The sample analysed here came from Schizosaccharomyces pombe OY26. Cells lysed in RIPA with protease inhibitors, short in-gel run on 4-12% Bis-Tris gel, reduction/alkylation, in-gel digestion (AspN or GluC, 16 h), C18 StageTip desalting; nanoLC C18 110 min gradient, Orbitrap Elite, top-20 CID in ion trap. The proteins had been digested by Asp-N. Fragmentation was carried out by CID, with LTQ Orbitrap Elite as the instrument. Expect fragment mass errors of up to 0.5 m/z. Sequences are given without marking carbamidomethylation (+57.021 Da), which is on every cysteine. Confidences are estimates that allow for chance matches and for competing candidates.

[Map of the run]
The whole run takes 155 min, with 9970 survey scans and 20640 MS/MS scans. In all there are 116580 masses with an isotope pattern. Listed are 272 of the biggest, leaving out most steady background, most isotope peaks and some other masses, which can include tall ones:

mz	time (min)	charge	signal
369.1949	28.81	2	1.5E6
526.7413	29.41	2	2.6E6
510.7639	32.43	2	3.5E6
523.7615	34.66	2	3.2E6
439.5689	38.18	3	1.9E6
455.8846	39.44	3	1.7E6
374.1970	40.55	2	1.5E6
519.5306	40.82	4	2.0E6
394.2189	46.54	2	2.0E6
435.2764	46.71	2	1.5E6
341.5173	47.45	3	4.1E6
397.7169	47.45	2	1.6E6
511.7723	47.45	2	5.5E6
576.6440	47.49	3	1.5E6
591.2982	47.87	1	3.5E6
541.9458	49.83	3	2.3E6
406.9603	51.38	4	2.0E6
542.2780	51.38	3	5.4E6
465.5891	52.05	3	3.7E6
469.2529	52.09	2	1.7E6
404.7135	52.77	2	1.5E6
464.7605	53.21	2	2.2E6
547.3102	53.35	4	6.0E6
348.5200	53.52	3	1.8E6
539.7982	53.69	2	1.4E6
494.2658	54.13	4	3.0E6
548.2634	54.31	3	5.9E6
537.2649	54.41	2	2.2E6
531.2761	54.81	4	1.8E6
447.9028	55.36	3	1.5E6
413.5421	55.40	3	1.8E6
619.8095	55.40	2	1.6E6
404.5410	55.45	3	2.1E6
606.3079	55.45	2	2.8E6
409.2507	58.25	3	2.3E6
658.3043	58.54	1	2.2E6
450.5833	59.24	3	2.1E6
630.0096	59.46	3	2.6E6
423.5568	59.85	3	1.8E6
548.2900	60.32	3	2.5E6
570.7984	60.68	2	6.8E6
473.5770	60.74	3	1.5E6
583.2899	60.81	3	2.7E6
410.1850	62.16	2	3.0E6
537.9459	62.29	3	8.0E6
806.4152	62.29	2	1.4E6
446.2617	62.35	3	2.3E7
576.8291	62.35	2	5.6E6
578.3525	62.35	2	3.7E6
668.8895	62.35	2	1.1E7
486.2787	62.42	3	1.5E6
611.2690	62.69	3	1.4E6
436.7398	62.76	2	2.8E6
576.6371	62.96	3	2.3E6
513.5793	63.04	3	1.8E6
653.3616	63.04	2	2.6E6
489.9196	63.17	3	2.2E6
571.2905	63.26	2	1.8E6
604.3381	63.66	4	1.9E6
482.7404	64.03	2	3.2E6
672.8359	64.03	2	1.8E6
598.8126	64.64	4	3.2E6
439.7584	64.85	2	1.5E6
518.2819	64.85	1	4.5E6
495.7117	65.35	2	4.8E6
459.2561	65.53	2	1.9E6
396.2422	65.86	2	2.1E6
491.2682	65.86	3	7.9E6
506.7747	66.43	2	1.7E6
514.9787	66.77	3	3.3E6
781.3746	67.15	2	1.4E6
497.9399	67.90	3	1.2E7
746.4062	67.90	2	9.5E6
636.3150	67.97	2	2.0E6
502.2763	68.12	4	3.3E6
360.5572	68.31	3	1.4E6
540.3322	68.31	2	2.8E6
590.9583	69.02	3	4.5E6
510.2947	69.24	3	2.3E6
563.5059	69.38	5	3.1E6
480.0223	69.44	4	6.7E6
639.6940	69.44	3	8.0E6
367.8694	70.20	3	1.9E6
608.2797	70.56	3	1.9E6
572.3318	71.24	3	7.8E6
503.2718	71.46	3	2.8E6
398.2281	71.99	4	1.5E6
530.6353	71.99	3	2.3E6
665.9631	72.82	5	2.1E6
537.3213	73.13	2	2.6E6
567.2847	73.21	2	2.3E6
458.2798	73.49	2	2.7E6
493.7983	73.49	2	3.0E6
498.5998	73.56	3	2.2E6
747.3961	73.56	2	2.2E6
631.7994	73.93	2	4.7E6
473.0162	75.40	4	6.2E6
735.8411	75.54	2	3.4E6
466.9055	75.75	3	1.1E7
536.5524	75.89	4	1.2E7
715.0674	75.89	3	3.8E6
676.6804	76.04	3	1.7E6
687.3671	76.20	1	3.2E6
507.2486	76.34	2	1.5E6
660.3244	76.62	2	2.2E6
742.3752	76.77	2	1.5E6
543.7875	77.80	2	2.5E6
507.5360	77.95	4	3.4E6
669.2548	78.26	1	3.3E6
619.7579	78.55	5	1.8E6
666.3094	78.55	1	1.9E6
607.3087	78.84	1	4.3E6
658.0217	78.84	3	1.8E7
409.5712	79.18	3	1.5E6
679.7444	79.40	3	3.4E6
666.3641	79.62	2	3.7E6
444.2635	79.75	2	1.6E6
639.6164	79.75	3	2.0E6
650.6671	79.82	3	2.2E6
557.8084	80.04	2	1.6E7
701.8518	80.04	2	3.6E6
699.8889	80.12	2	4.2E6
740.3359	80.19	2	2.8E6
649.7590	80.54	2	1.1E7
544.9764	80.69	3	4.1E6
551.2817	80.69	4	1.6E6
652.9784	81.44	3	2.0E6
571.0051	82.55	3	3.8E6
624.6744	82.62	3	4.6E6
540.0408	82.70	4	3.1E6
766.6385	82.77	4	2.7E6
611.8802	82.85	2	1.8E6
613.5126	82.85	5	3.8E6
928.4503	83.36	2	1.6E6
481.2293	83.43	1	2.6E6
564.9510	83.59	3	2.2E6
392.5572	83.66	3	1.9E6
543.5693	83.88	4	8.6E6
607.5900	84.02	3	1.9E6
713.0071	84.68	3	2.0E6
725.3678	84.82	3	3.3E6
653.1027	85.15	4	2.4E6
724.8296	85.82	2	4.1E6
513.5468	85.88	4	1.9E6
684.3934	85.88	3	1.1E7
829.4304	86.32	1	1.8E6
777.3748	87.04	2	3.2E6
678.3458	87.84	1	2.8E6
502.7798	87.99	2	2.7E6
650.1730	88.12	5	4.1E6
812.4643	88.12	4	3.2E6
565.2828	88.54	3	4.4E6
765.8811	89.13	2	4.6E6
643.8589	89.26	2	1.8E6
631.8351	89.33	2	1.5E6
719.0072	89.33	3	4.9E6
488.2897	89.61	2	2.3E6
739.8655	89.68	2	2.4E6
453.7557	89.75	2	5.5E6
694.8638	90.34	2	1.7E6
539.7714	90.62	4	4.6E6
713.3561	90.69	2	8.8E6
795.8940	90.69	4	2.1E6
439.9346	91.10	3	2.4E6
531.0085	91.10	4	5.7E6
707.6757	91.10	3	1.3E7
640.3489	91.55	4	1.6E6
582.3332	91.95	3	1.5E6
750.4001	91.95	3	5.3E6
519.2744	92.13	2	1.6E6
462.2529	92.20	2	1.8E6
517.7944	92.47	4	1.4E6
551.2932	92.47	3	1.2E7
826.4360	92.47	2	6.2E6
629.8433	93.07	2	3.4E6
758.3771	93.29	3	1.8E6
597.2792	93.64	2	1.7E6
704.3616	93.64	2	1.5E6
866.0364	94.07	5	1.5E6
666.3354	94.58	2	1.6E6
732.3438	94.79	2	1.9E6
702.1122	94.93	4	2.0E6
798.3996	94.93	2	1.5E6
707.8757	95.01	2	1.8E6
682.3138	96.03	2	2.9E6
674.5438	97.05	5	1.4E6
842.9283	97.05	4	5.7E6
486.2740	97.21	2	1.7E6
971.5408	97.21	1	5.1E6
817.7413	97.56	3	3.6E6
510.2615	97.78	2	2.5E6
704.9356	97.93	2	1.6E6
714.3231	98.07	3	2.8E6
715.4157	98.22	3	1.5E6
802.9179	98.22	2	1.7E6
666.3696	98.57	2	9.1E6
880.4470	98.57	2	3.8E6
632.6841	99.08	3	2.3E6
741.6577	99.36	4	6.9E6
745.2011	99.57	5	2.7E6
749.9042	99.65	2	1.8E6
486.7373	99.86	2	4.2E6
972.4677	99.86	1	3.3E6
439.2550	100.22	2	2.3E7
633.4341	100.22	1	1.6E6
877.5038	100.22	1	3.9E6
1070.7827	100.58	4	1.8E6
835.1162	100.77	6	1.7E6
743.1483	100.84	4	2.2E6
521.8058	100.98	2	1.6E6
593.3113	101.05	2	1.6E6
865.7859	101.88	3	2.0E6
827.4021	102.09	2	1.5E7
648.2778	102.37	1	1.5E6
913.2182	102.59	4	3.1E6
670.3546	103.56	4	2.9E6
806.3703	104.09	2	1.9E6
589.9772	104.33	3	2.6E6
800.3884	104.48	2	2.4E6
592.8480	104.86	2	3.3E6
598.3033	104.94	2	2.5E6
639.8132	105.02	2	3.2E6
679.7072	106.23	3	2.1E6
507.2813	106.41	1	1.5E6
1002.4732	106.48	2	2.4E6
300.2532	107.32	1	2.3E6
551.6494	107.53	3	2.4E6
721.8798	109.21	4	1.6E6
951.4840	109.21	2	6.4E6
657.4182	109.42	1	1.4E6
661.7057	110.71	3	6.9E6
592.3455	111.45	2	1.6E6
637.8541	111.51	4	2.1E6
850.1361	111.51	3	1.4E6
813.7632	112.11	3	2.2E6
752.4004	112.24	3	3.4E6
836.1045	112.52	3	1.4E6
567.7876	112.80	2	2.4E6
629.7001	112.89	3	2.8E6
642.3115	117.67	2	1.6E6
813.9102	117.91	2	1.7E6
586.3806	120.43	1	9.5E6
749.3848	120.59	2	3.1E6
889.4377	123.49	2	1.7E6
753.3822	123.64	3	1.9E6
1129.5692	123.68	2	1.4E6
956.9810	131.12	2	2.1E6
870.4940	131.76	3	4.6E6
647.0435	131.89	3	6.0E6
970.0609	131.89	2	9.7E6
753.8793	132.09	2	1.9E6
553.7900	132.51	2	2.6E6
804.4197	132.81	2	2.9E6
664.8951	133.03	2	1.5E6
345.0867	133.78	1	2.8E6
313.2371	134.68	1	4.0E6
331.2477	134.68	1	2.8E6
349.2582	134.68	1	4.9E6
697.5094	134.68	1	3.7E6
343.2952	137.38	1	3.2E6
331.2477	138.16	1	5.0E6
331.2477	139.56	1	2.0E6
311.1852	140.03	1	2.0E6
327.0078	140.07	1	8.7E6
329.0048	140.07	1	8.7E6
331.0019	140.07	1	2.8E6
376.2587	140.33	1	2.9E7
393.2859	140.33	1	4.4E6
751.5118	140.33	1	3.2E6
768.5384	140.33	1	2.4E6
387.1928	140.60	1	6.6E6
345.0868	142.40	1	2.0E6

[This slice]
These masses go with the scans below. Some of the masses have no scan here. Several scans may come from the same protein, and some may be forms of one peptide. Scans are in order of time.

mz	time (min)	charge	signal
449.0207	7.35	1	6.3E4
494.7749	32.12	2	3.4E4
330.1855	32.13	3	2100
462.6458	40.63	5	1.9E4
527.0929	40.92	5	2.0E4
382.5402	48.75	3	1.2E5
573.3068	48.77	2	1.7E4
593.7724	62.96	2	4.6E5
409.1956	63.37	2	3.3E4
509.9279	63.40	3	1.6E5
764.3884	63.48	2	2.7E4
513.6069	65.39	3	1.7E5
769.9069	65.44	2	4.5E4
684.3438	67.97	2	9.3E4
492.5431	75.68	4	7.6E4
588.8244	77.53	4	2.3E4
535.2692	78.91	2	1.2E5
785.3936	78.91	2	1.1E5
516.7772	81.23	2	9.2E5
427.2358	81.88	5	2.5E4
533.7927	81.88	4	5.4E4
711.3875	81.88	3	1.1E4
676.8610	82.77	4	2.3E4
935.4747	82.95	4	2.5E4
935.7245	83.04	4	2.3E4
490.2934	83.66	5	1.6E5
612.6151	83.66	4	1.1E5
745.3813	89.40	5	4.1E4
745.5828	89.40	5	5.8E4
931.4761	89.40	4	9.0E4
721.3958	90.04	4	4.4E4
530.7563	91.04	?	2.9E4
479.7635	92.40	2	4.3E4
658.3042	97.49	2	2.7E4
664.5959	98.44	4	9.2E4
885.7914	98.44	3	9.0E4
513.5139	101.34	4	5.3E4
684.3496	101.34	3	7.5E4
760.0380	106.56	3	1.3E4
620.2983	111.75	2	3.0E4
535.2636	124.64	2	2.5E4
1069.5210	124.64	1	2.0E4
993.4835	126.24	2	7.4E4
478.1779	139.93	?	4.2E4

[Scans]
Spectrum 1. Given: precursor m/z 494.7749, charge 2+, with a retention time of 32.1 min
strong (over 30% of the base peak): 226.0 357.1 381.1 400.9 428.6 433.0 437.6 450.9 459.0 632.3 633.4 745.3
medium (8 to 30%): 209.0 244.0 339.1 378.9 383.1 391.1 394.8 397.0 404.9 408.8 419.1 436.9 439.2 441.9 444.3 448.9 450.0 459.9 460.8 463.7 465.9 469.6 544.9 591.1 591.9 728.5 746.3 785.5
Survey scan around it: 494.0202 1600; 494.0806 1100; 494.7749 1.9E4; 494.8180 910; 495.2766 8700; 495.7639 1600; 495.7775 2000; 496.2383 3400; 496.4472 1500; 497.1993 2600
Matched peaks:
mz,ion
632.3,y6
745.3,y7
244.0,b2
357.1,b3
444.3,b4
785.5,b7
226.0,b2-H2O
339.1,b3-H2O
633.4,y6+i
746.3,y7+i
Shortlist:
- DKISKNVNA (confidence 0.99)

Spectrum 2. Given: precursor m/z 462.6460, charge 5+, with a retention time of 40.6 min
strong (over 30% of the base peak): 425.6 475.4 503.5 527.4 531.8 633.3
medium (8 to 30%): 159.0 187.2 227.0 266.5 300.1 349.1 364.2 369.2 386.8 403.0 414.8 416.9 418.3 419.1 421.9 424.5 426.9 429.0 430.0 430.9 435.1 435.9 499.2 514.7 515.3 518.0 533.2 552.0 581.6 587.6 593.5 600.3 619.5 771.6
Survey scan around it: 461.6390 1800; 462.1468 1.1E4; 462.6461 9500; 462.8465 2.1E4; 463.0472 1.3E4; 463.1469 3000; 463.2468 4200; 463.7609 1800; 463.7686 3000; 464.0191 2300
Matched peaks:
mz,ion
227.0,y2
364.2,y3
435.1,y4
771.6,y15^2
514.7,y15^3
633.3,y18^3
187.2,b2
300.1,b3
593.5,b17^3
159.0,a2
Shortlist:
- DALIVKKPETQAHATSSPAHAH (confidence 0.90)

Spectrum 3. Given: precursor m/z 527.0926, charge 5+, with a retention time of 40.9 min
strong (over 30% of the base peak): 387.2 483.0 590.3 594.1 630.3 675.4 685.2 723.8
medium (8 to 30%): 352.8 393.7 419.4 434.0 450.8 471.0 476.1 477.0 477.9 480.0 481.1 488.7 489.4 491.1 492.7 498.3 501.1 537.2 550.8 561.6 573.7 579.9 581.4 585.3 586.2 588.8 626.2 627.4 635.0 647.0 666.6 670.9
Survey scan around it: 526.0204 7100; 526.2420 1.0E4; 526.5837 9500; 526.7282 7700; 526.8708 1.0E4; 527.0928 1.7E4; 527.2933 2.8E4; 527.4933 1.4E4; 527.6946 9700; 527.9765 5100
Matched peaks:
mz,ion
675.4,y12^2
723.8,y13^2
594.1,b10^2
670.9,b12^2
Shortlist:
- DSCRKANKLIPGIGHRIKSRNNP (confidence 0.90)

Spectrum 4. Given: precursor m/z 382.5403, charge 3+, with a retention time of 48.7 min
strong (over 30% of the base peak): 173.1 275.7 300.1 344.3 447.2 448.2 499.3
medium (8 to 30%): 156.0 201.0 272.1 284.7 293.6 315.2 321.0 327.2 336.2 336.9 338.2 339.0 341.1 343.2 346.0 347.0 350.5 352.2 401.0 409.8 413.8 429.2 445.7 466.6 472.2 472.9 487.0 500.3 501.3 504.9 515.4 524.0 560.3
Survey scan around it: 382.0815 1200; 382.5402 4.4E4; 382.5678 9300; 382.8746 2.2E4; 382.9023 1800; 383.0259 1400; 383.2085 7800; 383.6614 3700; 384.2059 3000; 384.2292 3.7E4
Matched peaks:
mz,ion
156.0,y1
300.1,y3
447.2,y4
560.3,y5
344.3,y9^3
272.1,b2
499.3,b4
293.6,b5^2
350.5,b6^2
343.2,a3
448.2,y4+i
500.3,b4+i
Shortlist:
- DRVKSLFGSH (confidence 0.99)

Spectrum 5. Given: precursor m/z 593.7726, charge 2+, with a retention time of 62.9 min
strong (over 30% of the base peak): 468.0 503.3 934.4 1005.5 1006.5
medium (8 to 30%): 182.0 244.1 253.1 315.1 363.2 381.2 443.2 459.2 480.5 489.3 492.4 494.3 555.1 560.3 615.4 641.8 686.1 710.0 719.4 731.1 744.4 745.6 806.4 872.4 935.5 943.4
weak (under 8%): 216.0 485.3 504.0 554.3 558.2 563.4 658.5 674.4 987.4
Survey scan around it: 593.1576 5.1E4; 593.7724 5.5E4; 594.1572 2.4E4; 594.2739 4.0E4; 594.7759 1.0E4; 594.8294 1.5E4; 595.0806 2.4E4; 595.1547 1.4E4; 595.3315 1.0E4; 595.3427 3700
Matched peaks:
mz,ion
182.0,y1
253.1,y2
381.2,y3
615.4,y5
744.4,y6
872.4,y7
943.4,y8
244.1,b3
315.1,b4
443.2,b5
719.4,b7
806.4,b8
934.4,b9
468.0,b9^2
1005.5,b10
503.3,b10^2
363.2,y3-H2O
554.3,b6-H2O
987.4,b10-H2O
216.0,a3
745.6,y6+i
935.5,b9+i
1006.5,b10+i
Shortlist:
- DGAAQEFSKAY (confidence 0.99)

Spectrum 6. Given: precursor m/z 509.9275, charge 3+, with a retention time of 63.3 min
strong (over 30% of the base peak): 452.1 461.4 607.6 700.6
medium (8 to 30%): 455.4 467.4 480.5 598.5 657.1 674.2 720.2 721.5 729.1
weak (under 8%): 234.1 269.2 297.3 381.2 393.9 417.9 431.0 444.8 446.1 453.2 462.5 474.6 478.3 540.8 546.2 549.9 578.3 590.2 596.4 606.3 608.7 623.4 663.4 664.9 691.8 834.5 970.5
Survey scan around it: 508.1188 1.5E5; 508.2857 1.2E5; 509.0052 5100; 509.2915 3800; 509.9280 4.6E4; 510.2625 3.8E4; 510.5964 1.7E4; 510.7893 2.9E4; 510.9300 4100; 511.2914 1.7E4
Matched peaks:
mz,ion
234.1,y2
381.2,y3
623.4,y5
393.9,y6^2
970.5,y8
549.9,y9^2
607.6,y10^2
657.1,y11^2
700.6,y12^2
467.4,y12^3
729.1,y13^2
606.3,y5-NH3
598.5,y10-H2O^2
480.5,y13-H2O^3
297.3,b4-H2O
461.4,y12-H2O^3 or b13^3
720.2,y13-H2O^2 or y13-NH3^2
Shortlist:
- AGSVDKPSYELFSK (confidence 0.99)

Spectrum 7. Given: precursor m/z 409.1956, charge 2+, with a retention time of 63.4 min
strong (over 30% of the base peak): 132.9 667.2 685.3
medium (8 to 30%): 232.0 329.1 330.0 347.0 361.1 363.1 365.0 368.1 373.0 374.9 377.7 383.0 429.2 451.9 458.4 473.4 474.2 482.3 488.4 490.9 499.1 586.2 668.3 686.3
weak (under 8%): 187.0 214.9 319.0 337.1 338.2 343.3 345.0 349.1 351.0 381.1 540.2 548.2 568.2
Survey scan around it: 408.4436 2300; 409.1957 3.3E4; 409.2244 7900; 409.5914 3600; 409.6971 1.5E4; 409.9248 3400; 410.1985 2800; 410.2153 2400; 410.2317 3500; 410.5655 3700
Matched peaks:
mz,ion
132.9,y1
232.0,y2
319.0,y3
499.1,b4
586.2,b5
685.3,b6
214.9,y2-NH3
568.2,b5-H2O
667.2,b6-H2O
668.3,b6-H2O+i
686.3,b6+i
Shortlist:
- DFHVSVN (confidence 0.98)

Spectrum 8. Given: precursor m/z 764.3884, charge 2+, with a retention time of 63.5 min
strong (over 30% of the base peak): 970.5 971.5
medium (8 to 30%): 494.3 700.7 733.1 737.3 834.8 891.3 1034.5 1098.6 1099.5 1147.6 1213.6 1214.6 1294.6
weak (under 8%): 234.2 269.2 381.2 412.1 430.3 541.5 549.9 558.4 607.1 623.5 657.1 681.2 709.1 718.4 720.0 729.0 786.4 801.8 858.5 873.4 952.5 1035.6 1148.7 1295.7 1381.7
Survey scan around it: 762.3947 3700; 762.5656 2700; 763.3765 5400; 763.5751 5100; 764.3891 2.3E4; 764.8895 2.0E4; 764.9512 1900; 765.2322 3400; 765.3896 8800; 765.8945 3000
The same neutral mass as scan 6, at another charge and at about the same time. The peaks in common include scan 6's y2, y3, y5, y8, y9^2, y11^2, y12^2 and y13^2.
Matched peaks:
mz,ion
234.2,y2
381.2,y3
494.3,y4
623.5,y5
786.4,y6
873.4,y7
970.5,y8
1098.6,y9
549.9,y9^2
1213.6,y10
657.1,y11^2
700.7,y12^2
729.0,y13^2
430.3,b5
558.4,b6
1034.5,b10
1147.6,b11
1294.6,b12
952.5,y8-H2O
720.0,y13-H2O^2
412.1,b5-H2O
971.5,y8+i
1035.6,b10+i
1099.5,y9+i
1148.7,b11+i
1214.6,y10+i
1295.7,b12+i
Shortlist:
- AGSVDKPSYELFSK (confidence 0.99)

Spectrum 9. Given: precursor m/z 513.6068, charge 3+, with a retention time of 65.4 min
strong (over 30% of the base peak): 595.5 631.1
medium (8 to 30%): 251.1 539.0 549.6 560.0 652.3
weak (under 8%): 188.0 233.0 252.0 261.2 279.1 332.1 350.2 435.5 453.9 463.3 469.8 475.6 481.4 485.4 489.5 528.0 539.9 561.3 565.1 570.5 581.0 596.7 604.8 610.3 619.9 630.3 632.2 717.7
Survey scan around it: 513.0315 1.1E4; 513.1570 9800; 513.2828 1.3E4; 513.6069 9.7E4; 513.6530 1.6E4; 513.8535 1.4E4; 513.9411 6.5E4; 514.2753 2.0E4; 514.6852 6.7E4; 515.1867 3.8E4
Matched peaks:
mz,ion
595.5,y11^2
631.1,y12^2
279.1,b2
350.2,b3
251.1,a2
539.0,y10^2 or b10^2
Shortlist:
- DYALAVENVTTSKK (confidence 0.90)

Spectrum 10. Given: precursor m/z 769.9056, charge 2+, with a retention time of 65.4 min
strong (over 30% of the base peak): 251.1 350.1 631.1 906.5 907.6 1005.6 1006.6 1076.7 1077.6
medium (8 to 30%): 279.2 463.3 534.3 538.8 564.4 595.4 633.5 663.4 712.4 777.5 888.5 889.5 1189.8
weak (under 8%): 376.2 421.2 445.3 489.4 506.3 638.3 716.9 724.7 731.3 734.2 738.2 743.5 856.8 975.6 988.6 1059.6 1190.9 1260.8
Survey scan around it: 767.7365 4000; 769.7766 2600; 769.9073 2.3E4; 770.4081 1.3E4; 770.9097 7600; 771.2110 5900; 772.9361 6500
Same neutral mass as scan 9, at another charge and at about the same time. Shared peaks include that scan's b2, b3, y11^2 and y12^2.
Matched peaks:
mz,ion
564.4,y5
663.4,y6
777.5,y7
906.5,y8
1005.6,y9
1076.7,y10
538.8,y10^2
1189.8,y11
595.4,y11^2
1260.8,y12
631.1,y12^2
712.4,y13^2
279.2,b2
350.1,b3
534.3,b5
633.5,b6
975.6,b9
888.5,y8-H2O
889.5,y8-NH3
988.6,y9-NH3
251.1,a2
506.3,a5
463.3,b4 or y4
907.6,y8+i
1006.6,y9+i
1077.6,y10+i
1190.9,y11+i
Shortlist:
- DYALAVENVTTSKK (confidence 0.99)

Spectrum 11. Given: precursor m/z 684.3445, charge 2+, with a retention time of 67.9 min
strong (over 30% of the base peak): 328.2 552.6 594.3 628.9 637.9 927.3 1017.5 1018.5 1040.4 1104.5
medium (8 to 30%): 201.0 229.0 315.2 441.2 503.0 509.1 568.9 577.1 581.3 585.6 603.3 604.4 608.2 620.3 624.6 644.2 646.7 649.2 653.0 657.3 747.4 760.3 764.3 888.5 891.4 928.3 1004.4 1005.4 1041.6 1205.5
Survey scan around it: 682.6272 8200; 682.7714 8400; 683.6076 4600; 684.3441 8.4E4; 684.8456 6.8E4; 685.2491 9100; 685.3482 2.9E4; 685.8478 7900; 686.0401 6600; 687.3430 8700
Matched peaks:
mz,ion
608.2,y6
764.3,y7
927.3,y8
1040.4,y9
229.0,b2
328.2,b3
441.2,b4
760.3,b6
888.5,b7
1017.5,b8
509.1,b8^2
1104.5,b9
1205.5,b10
603.3,b10^2
646.7,b11^2
201.0,a2
928.3,y8+i
1018.5,b8+i
Shortlist:
- DLVIYRQESTSG (confidence 0.99)

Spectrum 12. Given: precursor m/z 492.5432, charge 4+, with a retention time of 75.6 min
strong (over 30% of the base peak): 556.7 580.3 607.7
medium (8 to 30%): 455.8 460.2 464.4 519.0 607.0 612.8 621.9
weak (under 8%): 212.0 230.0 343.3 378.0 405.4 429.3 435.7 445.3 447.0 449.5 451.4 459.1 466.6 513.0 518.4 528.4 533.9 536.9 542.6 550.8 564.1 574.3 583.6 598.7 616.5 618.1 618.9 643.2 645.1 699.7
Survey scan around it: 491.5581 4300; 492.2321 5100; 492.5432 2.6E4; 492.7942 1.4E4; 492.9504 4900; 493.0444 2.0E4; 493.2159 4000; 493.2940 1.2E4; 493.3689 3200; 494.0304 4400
Matched peaks:
mz,ion
464.4,y7^2
528.4,y8^2
607.7,y10^2
699.7,y12^2
519.0,y13^3
556.7,y14^3
580.3,y15^3
230.0,b2
612.8,b16^3
212.0,b2-H2O
Shortlist:
- DNALRLASAKLERRLQI (confidence 0.99)

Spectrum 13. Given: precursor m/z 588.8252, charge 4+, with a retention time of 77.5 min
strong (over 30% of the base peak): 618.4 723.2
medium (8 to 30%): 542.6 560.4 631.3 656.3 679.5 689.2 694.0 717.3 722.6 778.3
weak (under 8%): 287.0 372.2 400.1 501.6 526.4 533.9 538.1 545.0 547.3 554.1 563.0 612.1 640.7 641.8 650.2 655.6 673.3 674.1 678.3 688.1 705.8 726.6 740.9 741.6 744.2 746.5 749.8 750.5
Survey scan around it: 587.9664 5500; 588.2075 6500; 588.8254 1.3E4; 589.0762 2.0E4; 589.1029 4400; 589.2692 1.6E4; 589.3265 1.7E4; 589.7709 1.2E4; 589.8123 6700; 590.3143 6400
Matched peaks:
mz,ion
689.2,y12^2
618.4,y16^3
694.0,y18^3
723.2,y19^3
673.3,b7
631.3,y11-H2O^2
656.3,b7-NH3
Shortlist:
- DASNLATRFPAHSIRNVKELL (confidence 0.95)

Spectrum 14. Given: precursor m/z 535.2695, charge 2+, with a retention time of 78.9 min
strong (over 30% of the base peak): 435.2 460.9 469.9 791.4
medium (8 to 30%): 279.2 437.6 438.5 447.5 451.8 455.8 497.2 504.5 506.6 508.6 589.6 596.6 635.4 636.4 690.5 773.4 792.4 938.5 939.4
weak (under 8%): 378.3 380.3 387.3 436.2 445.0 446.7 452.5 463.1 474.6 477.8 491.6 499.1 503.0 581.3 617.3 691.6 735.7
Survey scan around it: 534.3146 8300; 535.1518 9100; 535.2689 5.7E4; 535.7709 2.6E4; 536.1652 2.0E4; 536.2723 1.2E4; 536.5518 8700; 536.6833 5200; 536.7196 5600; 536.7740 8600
Matched peaks:
mz,ion
279.2,y2
380.3,y3
635.4,y6
477.8,y8^2
435.2,b3
690.5,b6
791.4,b7
938.5,b8
469.9,b8^2
617.3,y6-H2O
773.4,b7-H2O
460.9,b8-H2O^2
436.2,b3+i
636.4,y6+i
691.6,b6+i
792.4,b7+i
939.4,b8+i
Shortlist:
- DRYPGTTFI (confidence 0.99)

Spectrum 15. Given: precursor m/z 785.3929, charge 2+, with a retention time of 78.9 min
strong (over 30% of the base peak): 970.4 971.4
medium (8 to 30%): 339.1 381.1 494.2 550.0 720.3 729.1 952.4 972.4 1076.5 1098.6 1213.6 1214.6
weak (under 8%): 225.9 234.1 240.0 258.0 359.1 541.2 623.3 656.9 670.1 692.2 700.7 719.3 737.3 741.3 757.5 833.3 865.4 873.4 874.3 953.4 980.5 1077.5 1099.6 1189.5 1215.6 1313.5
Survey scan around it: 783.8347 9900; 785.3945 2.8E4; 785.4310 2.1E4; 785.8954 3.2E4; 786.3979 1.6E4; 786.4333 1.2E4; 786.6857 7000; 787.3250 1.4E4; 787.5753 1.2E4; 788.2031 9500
Compared with scan 8, the neutral mass is about 42.01 Da heavier. Recurring here: scan 8's y5, y7, y8, y9, y9^2, y10, y11^2 and y13^2. Moved by the same mass: that scan's b10 to 1076.5, b11 to 1189.5.
Matched peaks:
mz,ion
234.1,y2
381.1,y3
494.2,y4
623.3,y5
873.4,y7
970.4,y8
1098.6,y9
550.0,y9^2
1213.6,y10
656.9,y11^2
729.1,y13^2
258.0,b3
1076.5,b10
1189.5,b11
952.4,y8-H2O
240.0,b3-H2O
339.1,b4-H2O
720.3,y13-H2O^2 or y13-NH3^2
874.3,y7+i
971.4,y8+i
1077.5,b10+i
1099.6,y9+i
1214.6,y10+i
Shortlist:
- [+42.0106]-AGSVDKPSYELFSK (confidence 0.99)

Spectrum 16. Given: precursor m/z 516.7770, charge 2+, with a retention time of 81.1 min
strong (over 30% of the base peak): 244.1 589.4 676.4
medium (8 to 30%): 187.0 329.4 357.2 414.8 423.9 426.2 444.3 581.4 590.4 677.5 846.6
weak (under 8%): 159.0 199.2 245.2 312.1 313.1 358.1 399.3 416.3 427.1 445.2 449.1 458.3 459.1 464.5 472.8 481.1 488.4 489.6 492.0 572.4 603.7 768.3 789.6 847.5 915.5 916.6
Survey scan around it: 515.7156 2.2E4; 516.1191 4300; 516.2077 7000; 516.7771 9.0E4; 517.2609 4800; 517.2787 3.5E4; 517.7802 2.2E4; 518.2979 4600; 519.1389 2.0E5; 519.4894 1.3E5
Matched peaks:
mz,ion
589.4,y5
676.4,y6
789.6,y7
846.6,y8
423.9,y8^2
187.0,b2
244.1,b3
357.2,b4
444.3,b5
768.3,b8
915.5,b9
572.4,y5-NH3
414.8,y8-H2O^2
426.2,b5-H2O
159.0,a2
329.4,a4
416.3,a5
358.1,b4+i
427.1,b5-H2O+i
445.2,b5+i
590.4,y5+i
677.5,y6+i
847.5,y8+i
916.6,b9+i
Shortlist:
- DAGLSPRAFV (confidence 0.99)

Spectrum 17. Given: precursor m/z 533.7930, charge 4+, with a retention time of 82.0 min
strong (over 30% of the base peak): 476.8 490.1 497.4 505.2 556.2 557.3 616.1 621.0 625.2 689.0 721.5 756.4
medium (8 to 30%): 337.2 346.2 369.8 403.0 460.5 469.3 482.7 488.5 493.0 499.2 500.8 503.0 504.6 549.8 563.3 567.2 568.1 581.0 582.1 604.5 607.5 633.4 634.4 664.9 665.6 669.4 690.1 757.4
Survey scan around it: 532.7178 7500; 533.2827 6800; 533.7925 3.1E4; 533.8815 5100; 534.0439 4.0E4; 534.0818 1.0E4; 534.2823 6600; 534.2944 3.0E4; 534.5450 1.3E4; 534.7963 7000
Matched peaks:
mz,ion
469.3,y3
556.2,y4
669.4,y5
756.4,y6
549.8,y9^2
607.5,y10^2
664.9,y11^2
721.5,y12^2
621.0,y15^3
563.3,b4
346.2,b5^2
460.5,b7^2
625.2,b10^2
689.0,b11^2
557.3,y4+i
757.4,y6+i
Shortlist:
- DRYKKLDDTLKSISFRF (confidence 0.99)

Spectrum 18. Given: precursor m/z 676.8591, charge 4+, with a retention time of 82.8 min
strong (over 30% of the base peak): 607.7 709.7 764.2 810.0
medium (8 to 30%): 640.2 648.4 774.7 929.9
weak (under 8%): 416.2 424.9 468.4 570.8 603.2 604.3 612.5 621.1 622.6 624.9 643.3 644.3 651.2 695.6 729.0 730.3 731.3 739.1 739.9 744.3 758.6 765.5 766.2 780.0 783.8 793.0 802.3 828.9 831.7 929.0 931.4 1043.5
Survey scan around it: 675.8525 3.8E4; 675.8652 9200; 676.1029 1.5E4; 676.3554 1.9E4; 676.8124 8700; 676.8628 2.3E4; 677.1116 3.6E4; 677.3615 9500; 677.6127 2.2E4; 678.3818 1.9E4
Matched peaks:
mz,ion
651.2,y5
739.1,y12^2
774.7,y13^2
929.0,y16^2
709.7,y18^3
764.2,y19^3
416.2,b3
729.0,b12^2
Shortlist:
- DYHYLRPVLAEVIAERKEREAF (confidence 0.90)

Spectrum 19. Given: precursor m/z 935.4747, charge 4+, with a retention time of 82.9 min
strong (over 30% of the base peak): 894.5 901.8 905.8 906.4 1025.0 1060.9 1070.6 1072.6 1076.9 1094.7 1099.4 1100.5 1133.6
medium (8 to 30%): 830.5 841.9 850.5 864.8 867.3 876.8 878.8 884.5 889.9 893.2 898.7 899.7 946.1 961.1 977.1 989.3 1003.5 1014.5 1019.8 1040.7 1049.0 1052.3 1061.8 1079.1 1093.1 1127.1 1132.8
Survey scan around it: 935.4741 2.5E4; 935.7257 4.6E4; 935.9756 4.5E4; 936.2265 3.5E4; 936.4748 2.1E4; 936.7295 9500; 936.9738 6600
Matched peaks:
mz,ion
1025.0,b19^2
Shortlist:
- DNIVASKLYRPGSVAYVSKSGGM[+15.9949]SNELNNIISHTT (confidence 0.60)
- another sequence or form (confidence 0.40)

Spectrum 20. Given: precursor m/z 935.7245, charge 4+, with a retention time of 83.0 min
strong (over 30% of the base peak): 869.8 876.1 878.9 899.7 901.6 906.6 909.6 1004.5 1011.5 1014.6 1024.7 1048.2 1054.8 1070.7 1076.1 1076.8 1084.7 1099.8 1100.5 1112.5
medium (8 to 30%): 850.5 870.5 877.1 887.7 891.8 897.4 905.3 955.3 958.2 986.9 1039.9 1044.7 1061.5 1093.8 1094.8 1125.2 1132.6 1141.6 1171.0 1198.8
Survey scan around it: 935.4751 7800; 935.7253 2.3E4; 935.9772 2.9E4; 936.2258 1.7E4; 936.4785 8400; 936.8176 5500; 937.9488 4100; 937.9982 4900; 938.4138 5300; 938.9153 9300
Matched peaks:
mz,ion
1141.6,y10
1084.7,y20^2
1004.5,b9
Shortlist:
- DNIVASKLYRPGSVAYVSKSGGM[+15.9949]SNELNNIISHTT isolated at M+1 (confidence 0.85)
- another sequence or form (confidence 0.15)

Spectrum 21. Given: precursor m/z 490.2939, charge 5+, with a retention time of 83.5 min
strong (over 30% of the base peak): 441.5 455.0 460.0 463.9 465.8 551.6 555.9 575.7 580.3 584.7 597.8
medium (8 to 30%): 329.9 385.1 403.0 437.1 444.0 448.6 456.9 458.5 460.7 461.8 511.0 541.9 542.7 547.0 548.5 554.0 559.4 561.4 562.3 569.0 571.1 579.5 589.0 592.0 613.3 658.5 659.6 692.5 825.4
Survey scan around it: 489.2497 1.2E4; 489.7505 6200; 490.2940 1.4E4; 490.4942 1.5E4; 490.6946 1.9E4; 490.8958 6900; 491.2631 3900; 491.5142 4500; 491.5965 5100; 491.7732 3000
Matched peaks:
mz,ion
561.4,y5
658.5,y6
329.9,y6^2
541.9,y14^3
385.1,b3
613.3,b5
825.4,b7
Shortlist:
- DLRVELVKGYVKKNFPSTKLL (confidence 0.90)

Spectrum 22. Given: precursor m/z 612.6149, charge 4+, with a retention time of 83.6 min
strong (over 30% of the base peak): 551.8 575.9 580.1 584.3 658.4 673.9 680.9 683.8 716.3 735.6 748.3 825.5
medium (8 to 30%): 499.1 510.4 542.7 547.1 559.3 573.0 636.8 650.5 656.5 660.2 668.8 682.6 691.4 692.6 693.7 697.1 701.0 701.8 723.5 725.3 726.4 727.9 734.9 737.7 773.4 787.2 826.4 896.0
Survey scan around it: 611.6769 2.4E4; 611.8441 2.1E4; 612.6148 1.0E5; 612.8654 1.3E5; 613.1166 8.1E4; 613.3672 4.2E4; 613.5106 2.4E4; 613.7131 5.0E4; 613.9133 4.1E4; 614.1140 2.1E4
Matched peaks:
mz,ion
658.4,y6
748.3,y13^2
726.4,b6
825.5,b7
636.8,b11^2
701.0,b12^2
826.4,b7+i
Shortlist:
- DLRVELVKGYVKKNFPSTKLL (confidence 0.90)

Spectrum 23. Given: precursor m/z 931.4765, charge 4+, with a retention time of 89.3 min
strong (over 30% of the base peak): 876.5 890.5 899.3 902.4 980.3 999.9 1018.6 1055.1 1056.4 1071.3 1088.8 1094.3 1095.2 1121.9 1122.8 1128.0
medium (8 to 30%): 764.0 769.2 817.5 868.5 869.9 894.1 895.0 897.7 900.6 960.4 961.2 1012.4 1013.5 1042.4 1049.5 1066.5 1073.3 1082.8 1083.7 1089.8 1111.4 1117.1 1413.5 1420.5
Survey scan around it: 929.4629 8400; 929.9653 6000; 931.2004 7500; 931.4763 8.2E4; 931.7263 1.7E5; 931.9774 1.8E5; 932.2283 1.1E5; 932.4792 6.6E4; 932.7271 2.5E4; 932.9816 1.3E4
Matched peaks:
mz,ion
899.3,y8
902.4,y17^2
1071.3,y30^3
1128.0,y32^3
980.3,b28^3
Shortlist:
- DNIVASKLYRPGSVAYVSKSGGMSNELNNIISHTT (confidence 0.90)

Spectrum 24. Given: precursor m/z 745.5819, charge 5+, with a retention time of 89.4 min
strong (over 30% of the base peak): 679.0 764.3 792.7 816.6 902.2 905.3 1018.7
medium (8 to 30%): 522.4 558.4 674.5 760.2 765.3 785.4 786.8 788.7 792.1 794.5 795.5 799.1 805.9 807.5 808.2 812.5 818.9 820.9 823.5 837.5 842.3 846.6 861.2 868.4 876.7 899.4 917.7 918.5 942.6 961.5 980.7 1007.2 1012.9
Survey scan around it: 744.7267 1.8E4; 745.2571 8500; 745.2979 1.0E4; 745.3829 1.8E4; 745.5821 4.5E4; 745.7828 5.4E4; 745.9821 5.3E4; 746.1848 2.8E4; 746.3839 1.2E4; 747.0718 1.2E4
Matched peaks:
mz,ion
558.4,y5
785.4,y7
899.4,y8
902.2,y17^2
786.8,b15^2
917.7,b17^2
Shortlist:
- DNIVASKLYRPGSVAYVSKSGGMSNELNNIISHTT isolated at M+1 (confidence 0.80)
- DN[+0.9840]IVASKLYRPGSVAYVSKSGGMSNELNNIISHTT (confidence 0.05)

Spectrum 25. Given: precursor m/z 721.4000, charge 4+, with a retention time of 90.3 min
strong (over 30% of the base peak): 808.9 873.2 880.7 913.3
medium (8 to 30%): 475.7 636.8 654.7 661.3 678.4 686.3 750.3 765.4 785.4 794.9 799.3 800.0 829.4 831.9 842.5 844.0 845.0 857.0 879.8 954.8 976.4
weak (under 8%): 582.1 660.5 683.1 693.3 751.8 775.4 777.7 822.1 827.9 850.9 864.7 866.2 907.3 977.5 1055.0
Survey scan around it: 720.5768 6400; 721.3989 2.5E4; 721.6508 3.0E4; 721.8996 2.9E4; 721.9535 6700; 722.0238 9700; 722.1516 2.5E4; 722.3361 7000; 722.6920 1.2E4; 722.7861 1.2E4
Matched peaks:
mz,ion
765.4,y13^2
808.9,y14^2
844.0,y15^2
582.1,y16^3
794.9,y22^3
829.4,b9
976.4,b10
842.5,b24^3
913.3,b26^3
977.5,b10+i
Shortlist:
- DEASVKGAAFYGASLTKSFRVKPLIVQ (confidence 0.99)

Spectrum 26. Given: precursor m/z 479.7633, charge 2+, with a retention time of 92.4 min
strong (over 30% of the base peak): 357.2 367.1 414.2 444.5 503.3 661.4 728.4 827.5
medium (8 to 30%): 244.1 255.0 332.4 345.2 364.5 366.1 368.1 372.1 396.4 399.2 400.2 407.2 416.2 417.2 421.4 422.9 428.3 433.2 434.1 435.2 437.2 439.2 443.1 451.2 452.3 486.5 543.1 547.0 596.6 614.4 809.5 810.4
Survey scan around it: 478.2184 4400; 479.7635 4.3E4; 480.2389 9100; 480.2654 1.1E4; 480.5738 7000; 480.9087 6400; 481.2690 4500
Matched peaks:
mz,ion
345.2,y3
416.2,y4
503.3,y5
244.1,b2
357.2,b3
614.4,b6
728.4,b7
827.5,b8
399.2,y4-NH3
439.2,b4-NH3
809.5,b8-H2O
810.4,b8-NH3
Shortlist:
- DQLVSANVI (confidence 0.99)

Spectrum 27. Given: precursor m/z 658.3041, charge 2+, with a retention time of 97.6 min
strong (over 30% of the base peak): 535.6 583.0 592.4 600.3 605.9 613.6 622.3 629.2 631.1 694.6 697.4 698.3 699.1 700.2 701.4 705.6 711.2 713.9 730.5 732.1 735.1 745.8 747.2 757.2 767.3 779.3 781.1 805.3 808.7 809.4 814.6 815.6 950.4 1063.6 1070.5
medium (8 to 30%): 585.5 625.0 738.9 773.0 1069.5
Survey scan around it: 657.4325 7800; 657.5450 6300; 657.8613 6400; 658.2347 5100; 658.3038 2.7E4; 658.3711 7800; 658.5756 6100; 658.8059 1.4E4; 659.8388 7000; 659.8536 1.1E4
Matched peaks: -
Shortlist: unidentified

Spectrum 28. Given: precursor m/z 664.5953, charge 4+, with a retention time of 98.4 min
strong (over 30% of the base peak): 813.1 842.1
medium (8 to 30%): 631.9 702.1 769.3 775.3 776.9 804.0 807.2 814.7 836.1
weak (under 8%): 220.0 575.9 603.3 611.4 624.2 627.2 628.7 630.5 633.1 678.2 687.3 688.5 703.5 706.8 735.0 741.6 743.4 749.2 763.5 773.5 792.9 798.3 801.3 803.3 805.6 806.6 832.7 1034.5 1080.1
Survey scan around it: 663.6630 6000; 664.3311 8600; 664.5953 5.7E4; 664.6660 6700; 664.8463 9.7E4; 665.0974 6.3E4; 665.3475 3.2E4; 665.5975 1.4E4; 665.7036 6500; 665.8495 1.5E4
Matched peaks:
mz,ion
220.0,y2
627.2,y11^2
1034.5,b9
702.1,b12^2
814.7,b14^2
775.3,b20^3
813.1,b21^3
842.1,b22^3
Shortlist:
- DYAWAKELGLVRKPSSFICTISN (confidence 0.99)

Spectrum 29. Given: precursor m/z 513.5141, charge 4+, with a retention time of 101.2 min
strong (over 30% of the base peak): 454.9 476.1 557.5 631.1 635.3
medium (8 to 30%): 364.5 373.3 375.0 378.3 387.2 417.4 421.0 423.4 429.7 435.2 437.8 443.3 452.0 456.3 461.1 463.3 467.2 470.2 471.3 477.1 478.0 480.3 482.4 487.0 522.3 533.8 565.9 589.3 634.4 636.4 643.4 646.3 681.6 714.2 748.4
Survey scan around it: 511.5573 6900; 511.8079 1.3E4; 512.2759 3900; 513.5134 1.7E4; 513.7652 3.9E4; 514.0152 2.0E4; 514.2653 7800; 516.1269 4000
Matched peaks:
mz,ion
522.3,y4
635.3,y5
748.4,y6
557.5,y9^2
631.1,y10^2
681.6,y11^2
454.9,y11^3
435.2,b3
589.3,b5
636.4,y5+i
Shortlist:
- DRYPGTTFIDHLIRFEA (confidence 0.99)

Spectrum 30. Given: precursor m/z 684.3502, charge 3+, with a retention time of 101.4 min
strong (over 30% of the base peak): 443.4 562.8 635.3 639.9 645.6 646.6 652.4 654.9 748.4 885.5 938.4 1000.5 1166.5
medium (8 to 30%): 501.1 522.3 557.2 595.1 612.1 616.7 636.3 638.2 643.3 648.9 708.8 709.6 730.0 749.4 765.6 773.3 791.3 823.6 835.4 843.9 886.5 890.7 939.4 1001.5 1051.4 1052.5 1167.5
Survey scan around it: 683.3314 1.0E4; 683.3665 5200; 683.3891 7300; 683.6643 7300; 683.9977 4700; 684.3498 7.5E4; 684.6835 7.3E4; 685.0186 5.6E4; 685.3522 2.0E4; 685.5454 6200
The same neutral mass as scan 29, at another charge and at about the same time. Recurring here: scan 29's y4, y5, y6 and y9^2.
Matched peaks:
mz,ion
522.3,y4
635.3,y5
748.4,y6
885.5,y7
443.4,y7^2
1000.5,y8
501.1,y8^2
557.2,y9^2
890.7,y15^2
791.3,b7
938.4,b8
1051.4,b9
1166.5,b10
652.4,b11^2
708.8,b12^2
765.6,b13^2
843.9,b14^2
562.8,b14^3
654.9,b16^3
773.3,b7-H2O
643.3,b11-H2O^2
636.3,y5+i
749.4,y6+i
886.5,y7+i
939.4,b8+i
1001.5,y8+i
1052.5,b9+i
1167.5,b10+i
Shortlist:
- DRYPGTTFIDHLIRFEA (confidence 0.99)

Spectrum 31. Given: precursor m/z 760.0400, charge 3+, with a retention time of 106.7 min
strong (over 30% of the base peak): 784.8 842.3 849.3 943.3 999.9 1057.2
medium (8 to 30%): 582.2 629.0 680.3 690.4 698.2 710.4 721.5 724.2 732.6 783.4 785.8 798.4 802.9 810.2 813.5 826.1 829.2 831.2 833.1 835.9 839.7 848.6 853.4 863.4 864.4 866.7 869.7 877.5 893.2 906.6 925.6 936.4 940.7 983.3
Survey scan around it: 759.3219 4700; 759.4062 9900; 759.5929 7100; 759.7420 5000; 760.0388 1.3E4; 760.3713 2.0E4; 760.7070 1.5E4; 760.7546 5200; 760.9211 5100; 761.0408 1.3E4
Matched peaks:
mz,ion
582.2,y5
710.4,y6
690.4,b6
853.4,b7
784.8,b14^2
849.3,b15^2
877.5,b16^2
943.3,b17^2
999.9,b18^2
1057.2,b19^2
863.4,y8-NH3
Shortlist:
- DTRAFVYGMQTKAVQGMLDF (confidence 0.90)

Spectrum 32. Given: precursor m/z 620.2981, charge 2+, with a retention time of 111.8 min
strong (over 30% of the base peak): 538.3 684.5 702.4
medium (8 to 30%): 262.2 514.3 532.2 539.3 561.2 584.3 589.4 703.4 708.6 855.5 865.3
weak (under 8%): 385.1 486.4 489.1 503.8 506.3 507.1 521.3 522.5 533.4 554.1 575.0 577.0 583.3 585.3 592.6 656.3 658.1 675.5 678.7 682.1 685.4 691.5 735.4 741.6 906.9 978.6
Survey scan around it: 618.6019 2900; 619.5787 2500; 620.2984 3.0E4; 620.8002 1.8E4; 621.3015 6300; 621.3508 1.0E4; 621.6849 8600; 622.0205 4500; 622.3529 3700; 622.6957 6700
Matched peaks:
mz,ion
262.2,y2
538.3,y4
708.6,y6
855.5,y7
385.1,b4
532.2,b5
589.4,b6
702.4,b7
865.3,b8
978.6,b9
521.3,y4-NH3
691.5,y6-NH3
514.3,b5-H2O
684.5,b7-H2O
533.4,b5+i
539.3,y4+i
685.4,b7-H2O+i
703.4,b7+i
Shortlist:
- DTPAFGIYLNE (confidence 0.99)

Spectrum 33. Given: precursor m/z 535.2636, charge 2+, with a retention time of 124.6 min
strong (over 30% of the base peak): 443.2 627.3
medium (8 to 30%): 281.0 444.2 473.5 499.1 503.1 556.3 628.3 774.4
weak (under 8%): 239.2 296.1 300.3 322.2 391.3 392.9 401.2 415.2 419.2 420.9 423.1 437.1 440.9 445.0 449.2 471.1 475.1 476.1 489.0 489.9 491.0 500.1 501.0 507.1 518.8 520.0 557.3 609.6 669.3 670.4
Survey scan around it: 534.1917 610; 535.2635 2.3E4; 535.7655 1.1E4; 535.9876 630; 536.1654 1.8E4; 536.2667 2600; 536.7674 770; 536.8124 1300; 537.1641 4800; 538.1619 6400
Matched peaks:
mz,ion
239.2,y2
296.1,y3
443.2,y4
556.3,y5
669.3,y6
401.2,b4
627.3,b6
774.4,b7
444.2,y4+i
557.3,y5+i
628.3,b6+i
670.4,y6+i
Shortlist:
- DVGELIFGGY (confidence 0.99)

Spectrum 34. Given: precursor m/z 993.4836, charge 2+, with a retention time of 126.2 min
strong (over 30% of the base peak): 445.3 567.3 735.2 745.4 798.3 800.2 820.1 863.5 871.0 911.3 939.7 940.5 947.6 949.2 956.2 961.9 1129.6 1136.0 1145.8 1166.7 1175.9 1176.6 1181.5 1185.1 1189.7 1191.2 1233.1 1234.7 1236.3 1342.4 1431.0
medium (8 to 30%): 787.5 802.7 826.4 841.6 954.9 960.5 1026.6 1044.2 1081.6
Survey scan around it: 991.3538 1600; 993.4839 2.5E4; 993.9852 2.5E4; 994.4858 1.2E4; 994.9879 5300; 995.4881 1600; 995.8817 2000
Matched peaks:
mz,ion
939.7,y8
1026.6,y9
1342.4,y13
802.7,b8
960.5,b10
1176.6,b12
940.5,y8+i
Shortlist:
- TKAQTNSATGSEALM[+15.9949]AKNF (confidence 0.75)
- another sequence or form (confidence 0.25)

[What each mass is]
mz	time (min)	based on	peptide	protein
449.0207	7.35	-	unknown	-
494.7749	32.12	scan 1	DKISKNVNA	SPAC1F5.06
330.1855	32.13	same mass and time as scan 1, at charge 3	DKISKNVNA	SPAC1F5.06
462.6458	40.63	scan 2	DALIVKKPETQAHATSSPAHAH	qcr7
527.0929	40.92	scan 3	DSCRKANKLIPGIGHRIKSRNNP	SPBC1703.07
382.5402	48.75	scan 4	DRVKSLFGSH	SPAC1F5.06
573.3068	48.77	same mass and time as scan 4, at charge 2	DRVKSLFGSH	SPAC1F5.06
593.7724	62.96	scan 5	DGAAQEFSKAY	SPBC1703.07
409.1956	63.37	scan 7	DFHVSVN	sxa1
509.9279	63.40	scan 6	AGSVDKPSYELFSK	SPBC1703.07
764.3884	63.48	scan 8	AGSVDKPSYELFSK	SPBC1703.07
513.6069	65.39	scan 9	DYALAVENVTTSKK	SPBC1703.07
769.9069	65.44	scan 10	DYALAVENVTTSKK	SPBC1703.07
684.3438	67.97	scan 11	DLVIYRQESTSG	sxa1
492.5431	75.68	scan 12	DNALRLASAKLERRLQI	SPAC1F5.06
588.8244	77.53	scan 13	DASNLATRFPAHSIRNVKELL	SPAC1F5.06
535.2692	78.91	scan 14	DRYPGTTFI	SPBC1703.07
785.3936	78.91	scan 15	[+42.0106]-AGSVDKPSYELFSK	SPBC1703.07
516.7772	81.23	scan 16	DAGLSPRAFV	SPBC1703.07
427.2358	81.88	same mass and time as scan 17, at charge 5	DRYKKLDDTLKSISFRF	SPAC1F5.06
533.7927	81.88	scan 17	DRYKKLDDTLKSISFRF	SPAC1F5.06
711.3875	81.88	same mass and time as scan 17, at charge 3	DRYKKLDDTLKSISFRF	SPAC1F5.06
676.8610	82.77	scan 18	DYHYLRPVLAEVIAERKEREAF	qcr7
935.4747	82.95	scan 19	DNIVASKLYRPGSVAYVSKSGGM[+15.9949]SNELNNIISHTT (uncertain)	SPBC1703.07, if the peptide is right
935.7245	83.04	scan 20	DNIVASKLYRPGSVAYVSKSGGM[+15.9949]SNELNNIISHTT isolated at M+1	SPBC1703.07
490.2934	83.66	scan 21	DLRVELVKGYVKKNFPSTKLL	SPBC1703.07
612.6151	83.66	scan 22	DLRVELVKGYVKKNFPSTKLL	SPBC1703.07
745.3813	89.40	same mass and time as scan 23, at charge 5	DNIVASKLYRPGSVAYVSKSGGMSNELNNIISHTT	SPBC1703.07
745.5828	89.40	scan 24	DNIVASKLYRPGSVAYVSKSGGMSNELNNIISHTT isolated at M+1 (uncertain)	SPBC1703.07
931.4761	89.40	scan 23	DNIVASKLYRPGSVAYVSKSGGMSNELNNIISHTT	SPBC1703.07
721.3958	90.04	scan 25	DEASVKGAAFYGASLTKSFRVKPLIVQ	SPAC1F5.06
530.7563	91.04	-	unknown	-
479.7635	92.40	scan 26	DQLVSANVI	sxa1
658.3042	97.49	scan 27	unknown	-
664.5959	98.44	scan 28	DYAWAKELGLVRKPSSFICTISN	SPBC1703.07
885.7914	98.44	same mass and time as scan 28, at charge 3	DYAWAKELGLVRKPSSFICTISN	SPBC1703.07
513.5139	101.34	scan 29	DRYPGTTFIDHLIRFEA	SPBC1703.07
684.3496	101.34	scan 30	DRYPGTTFIDHLIRFEA	SPBC1703.07
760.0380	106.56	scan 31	DTRAFVYGMQTKAVQGMLDF	SPBC1703.07
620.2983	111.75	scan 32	DTPAFGIYLNE	sxa1
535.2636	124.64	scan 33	DVGELIFGGY	sxa1
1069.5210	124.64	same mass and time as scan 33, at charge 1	DVGELIFGGY	sxa1
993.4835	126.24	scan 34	TKAQTNSATGSEALM[+15.9949]AKNF (uncertain)	-
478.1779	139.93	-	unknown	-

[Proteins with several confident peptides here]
- Scans 1, 4, 12, 13, 17 and 25: 6 peptides of Heat shock protein 70 homolog lhs1 (SPAC1F5.06, Q10061). These scans cover residues 73-93, 391-426, 538-547, 572-588 and 655-671 of its 848 residues.
- Scans 2 and 18: 2 peptides of Cytochrome b-c1 complex subunit 7 (qcr7, O74533). These scans cover residues 94-137 of its 137 residues.
- Scans 3, 5, 6, 8, 9, 10, 14, 15, 16, 20, 21, 22, 23, 24, 28, 29, 30 and 31: 11 peptides of Probable ATP-citrate synthase subunit 1 (SPBC1703.07, Q9P7W3). These scans cover residues 2-35, 164-198, 210-226, 344-366 and 460-538 of its 615 residues. Scan 19 may belong here too.
- Scans 7, 11, 26, 32 and 33: 5 peptides of Aspartic proteinase sxa1 (sxa1, P32834). These scans cover residues 236-265 and 377-395 of its 533 residues.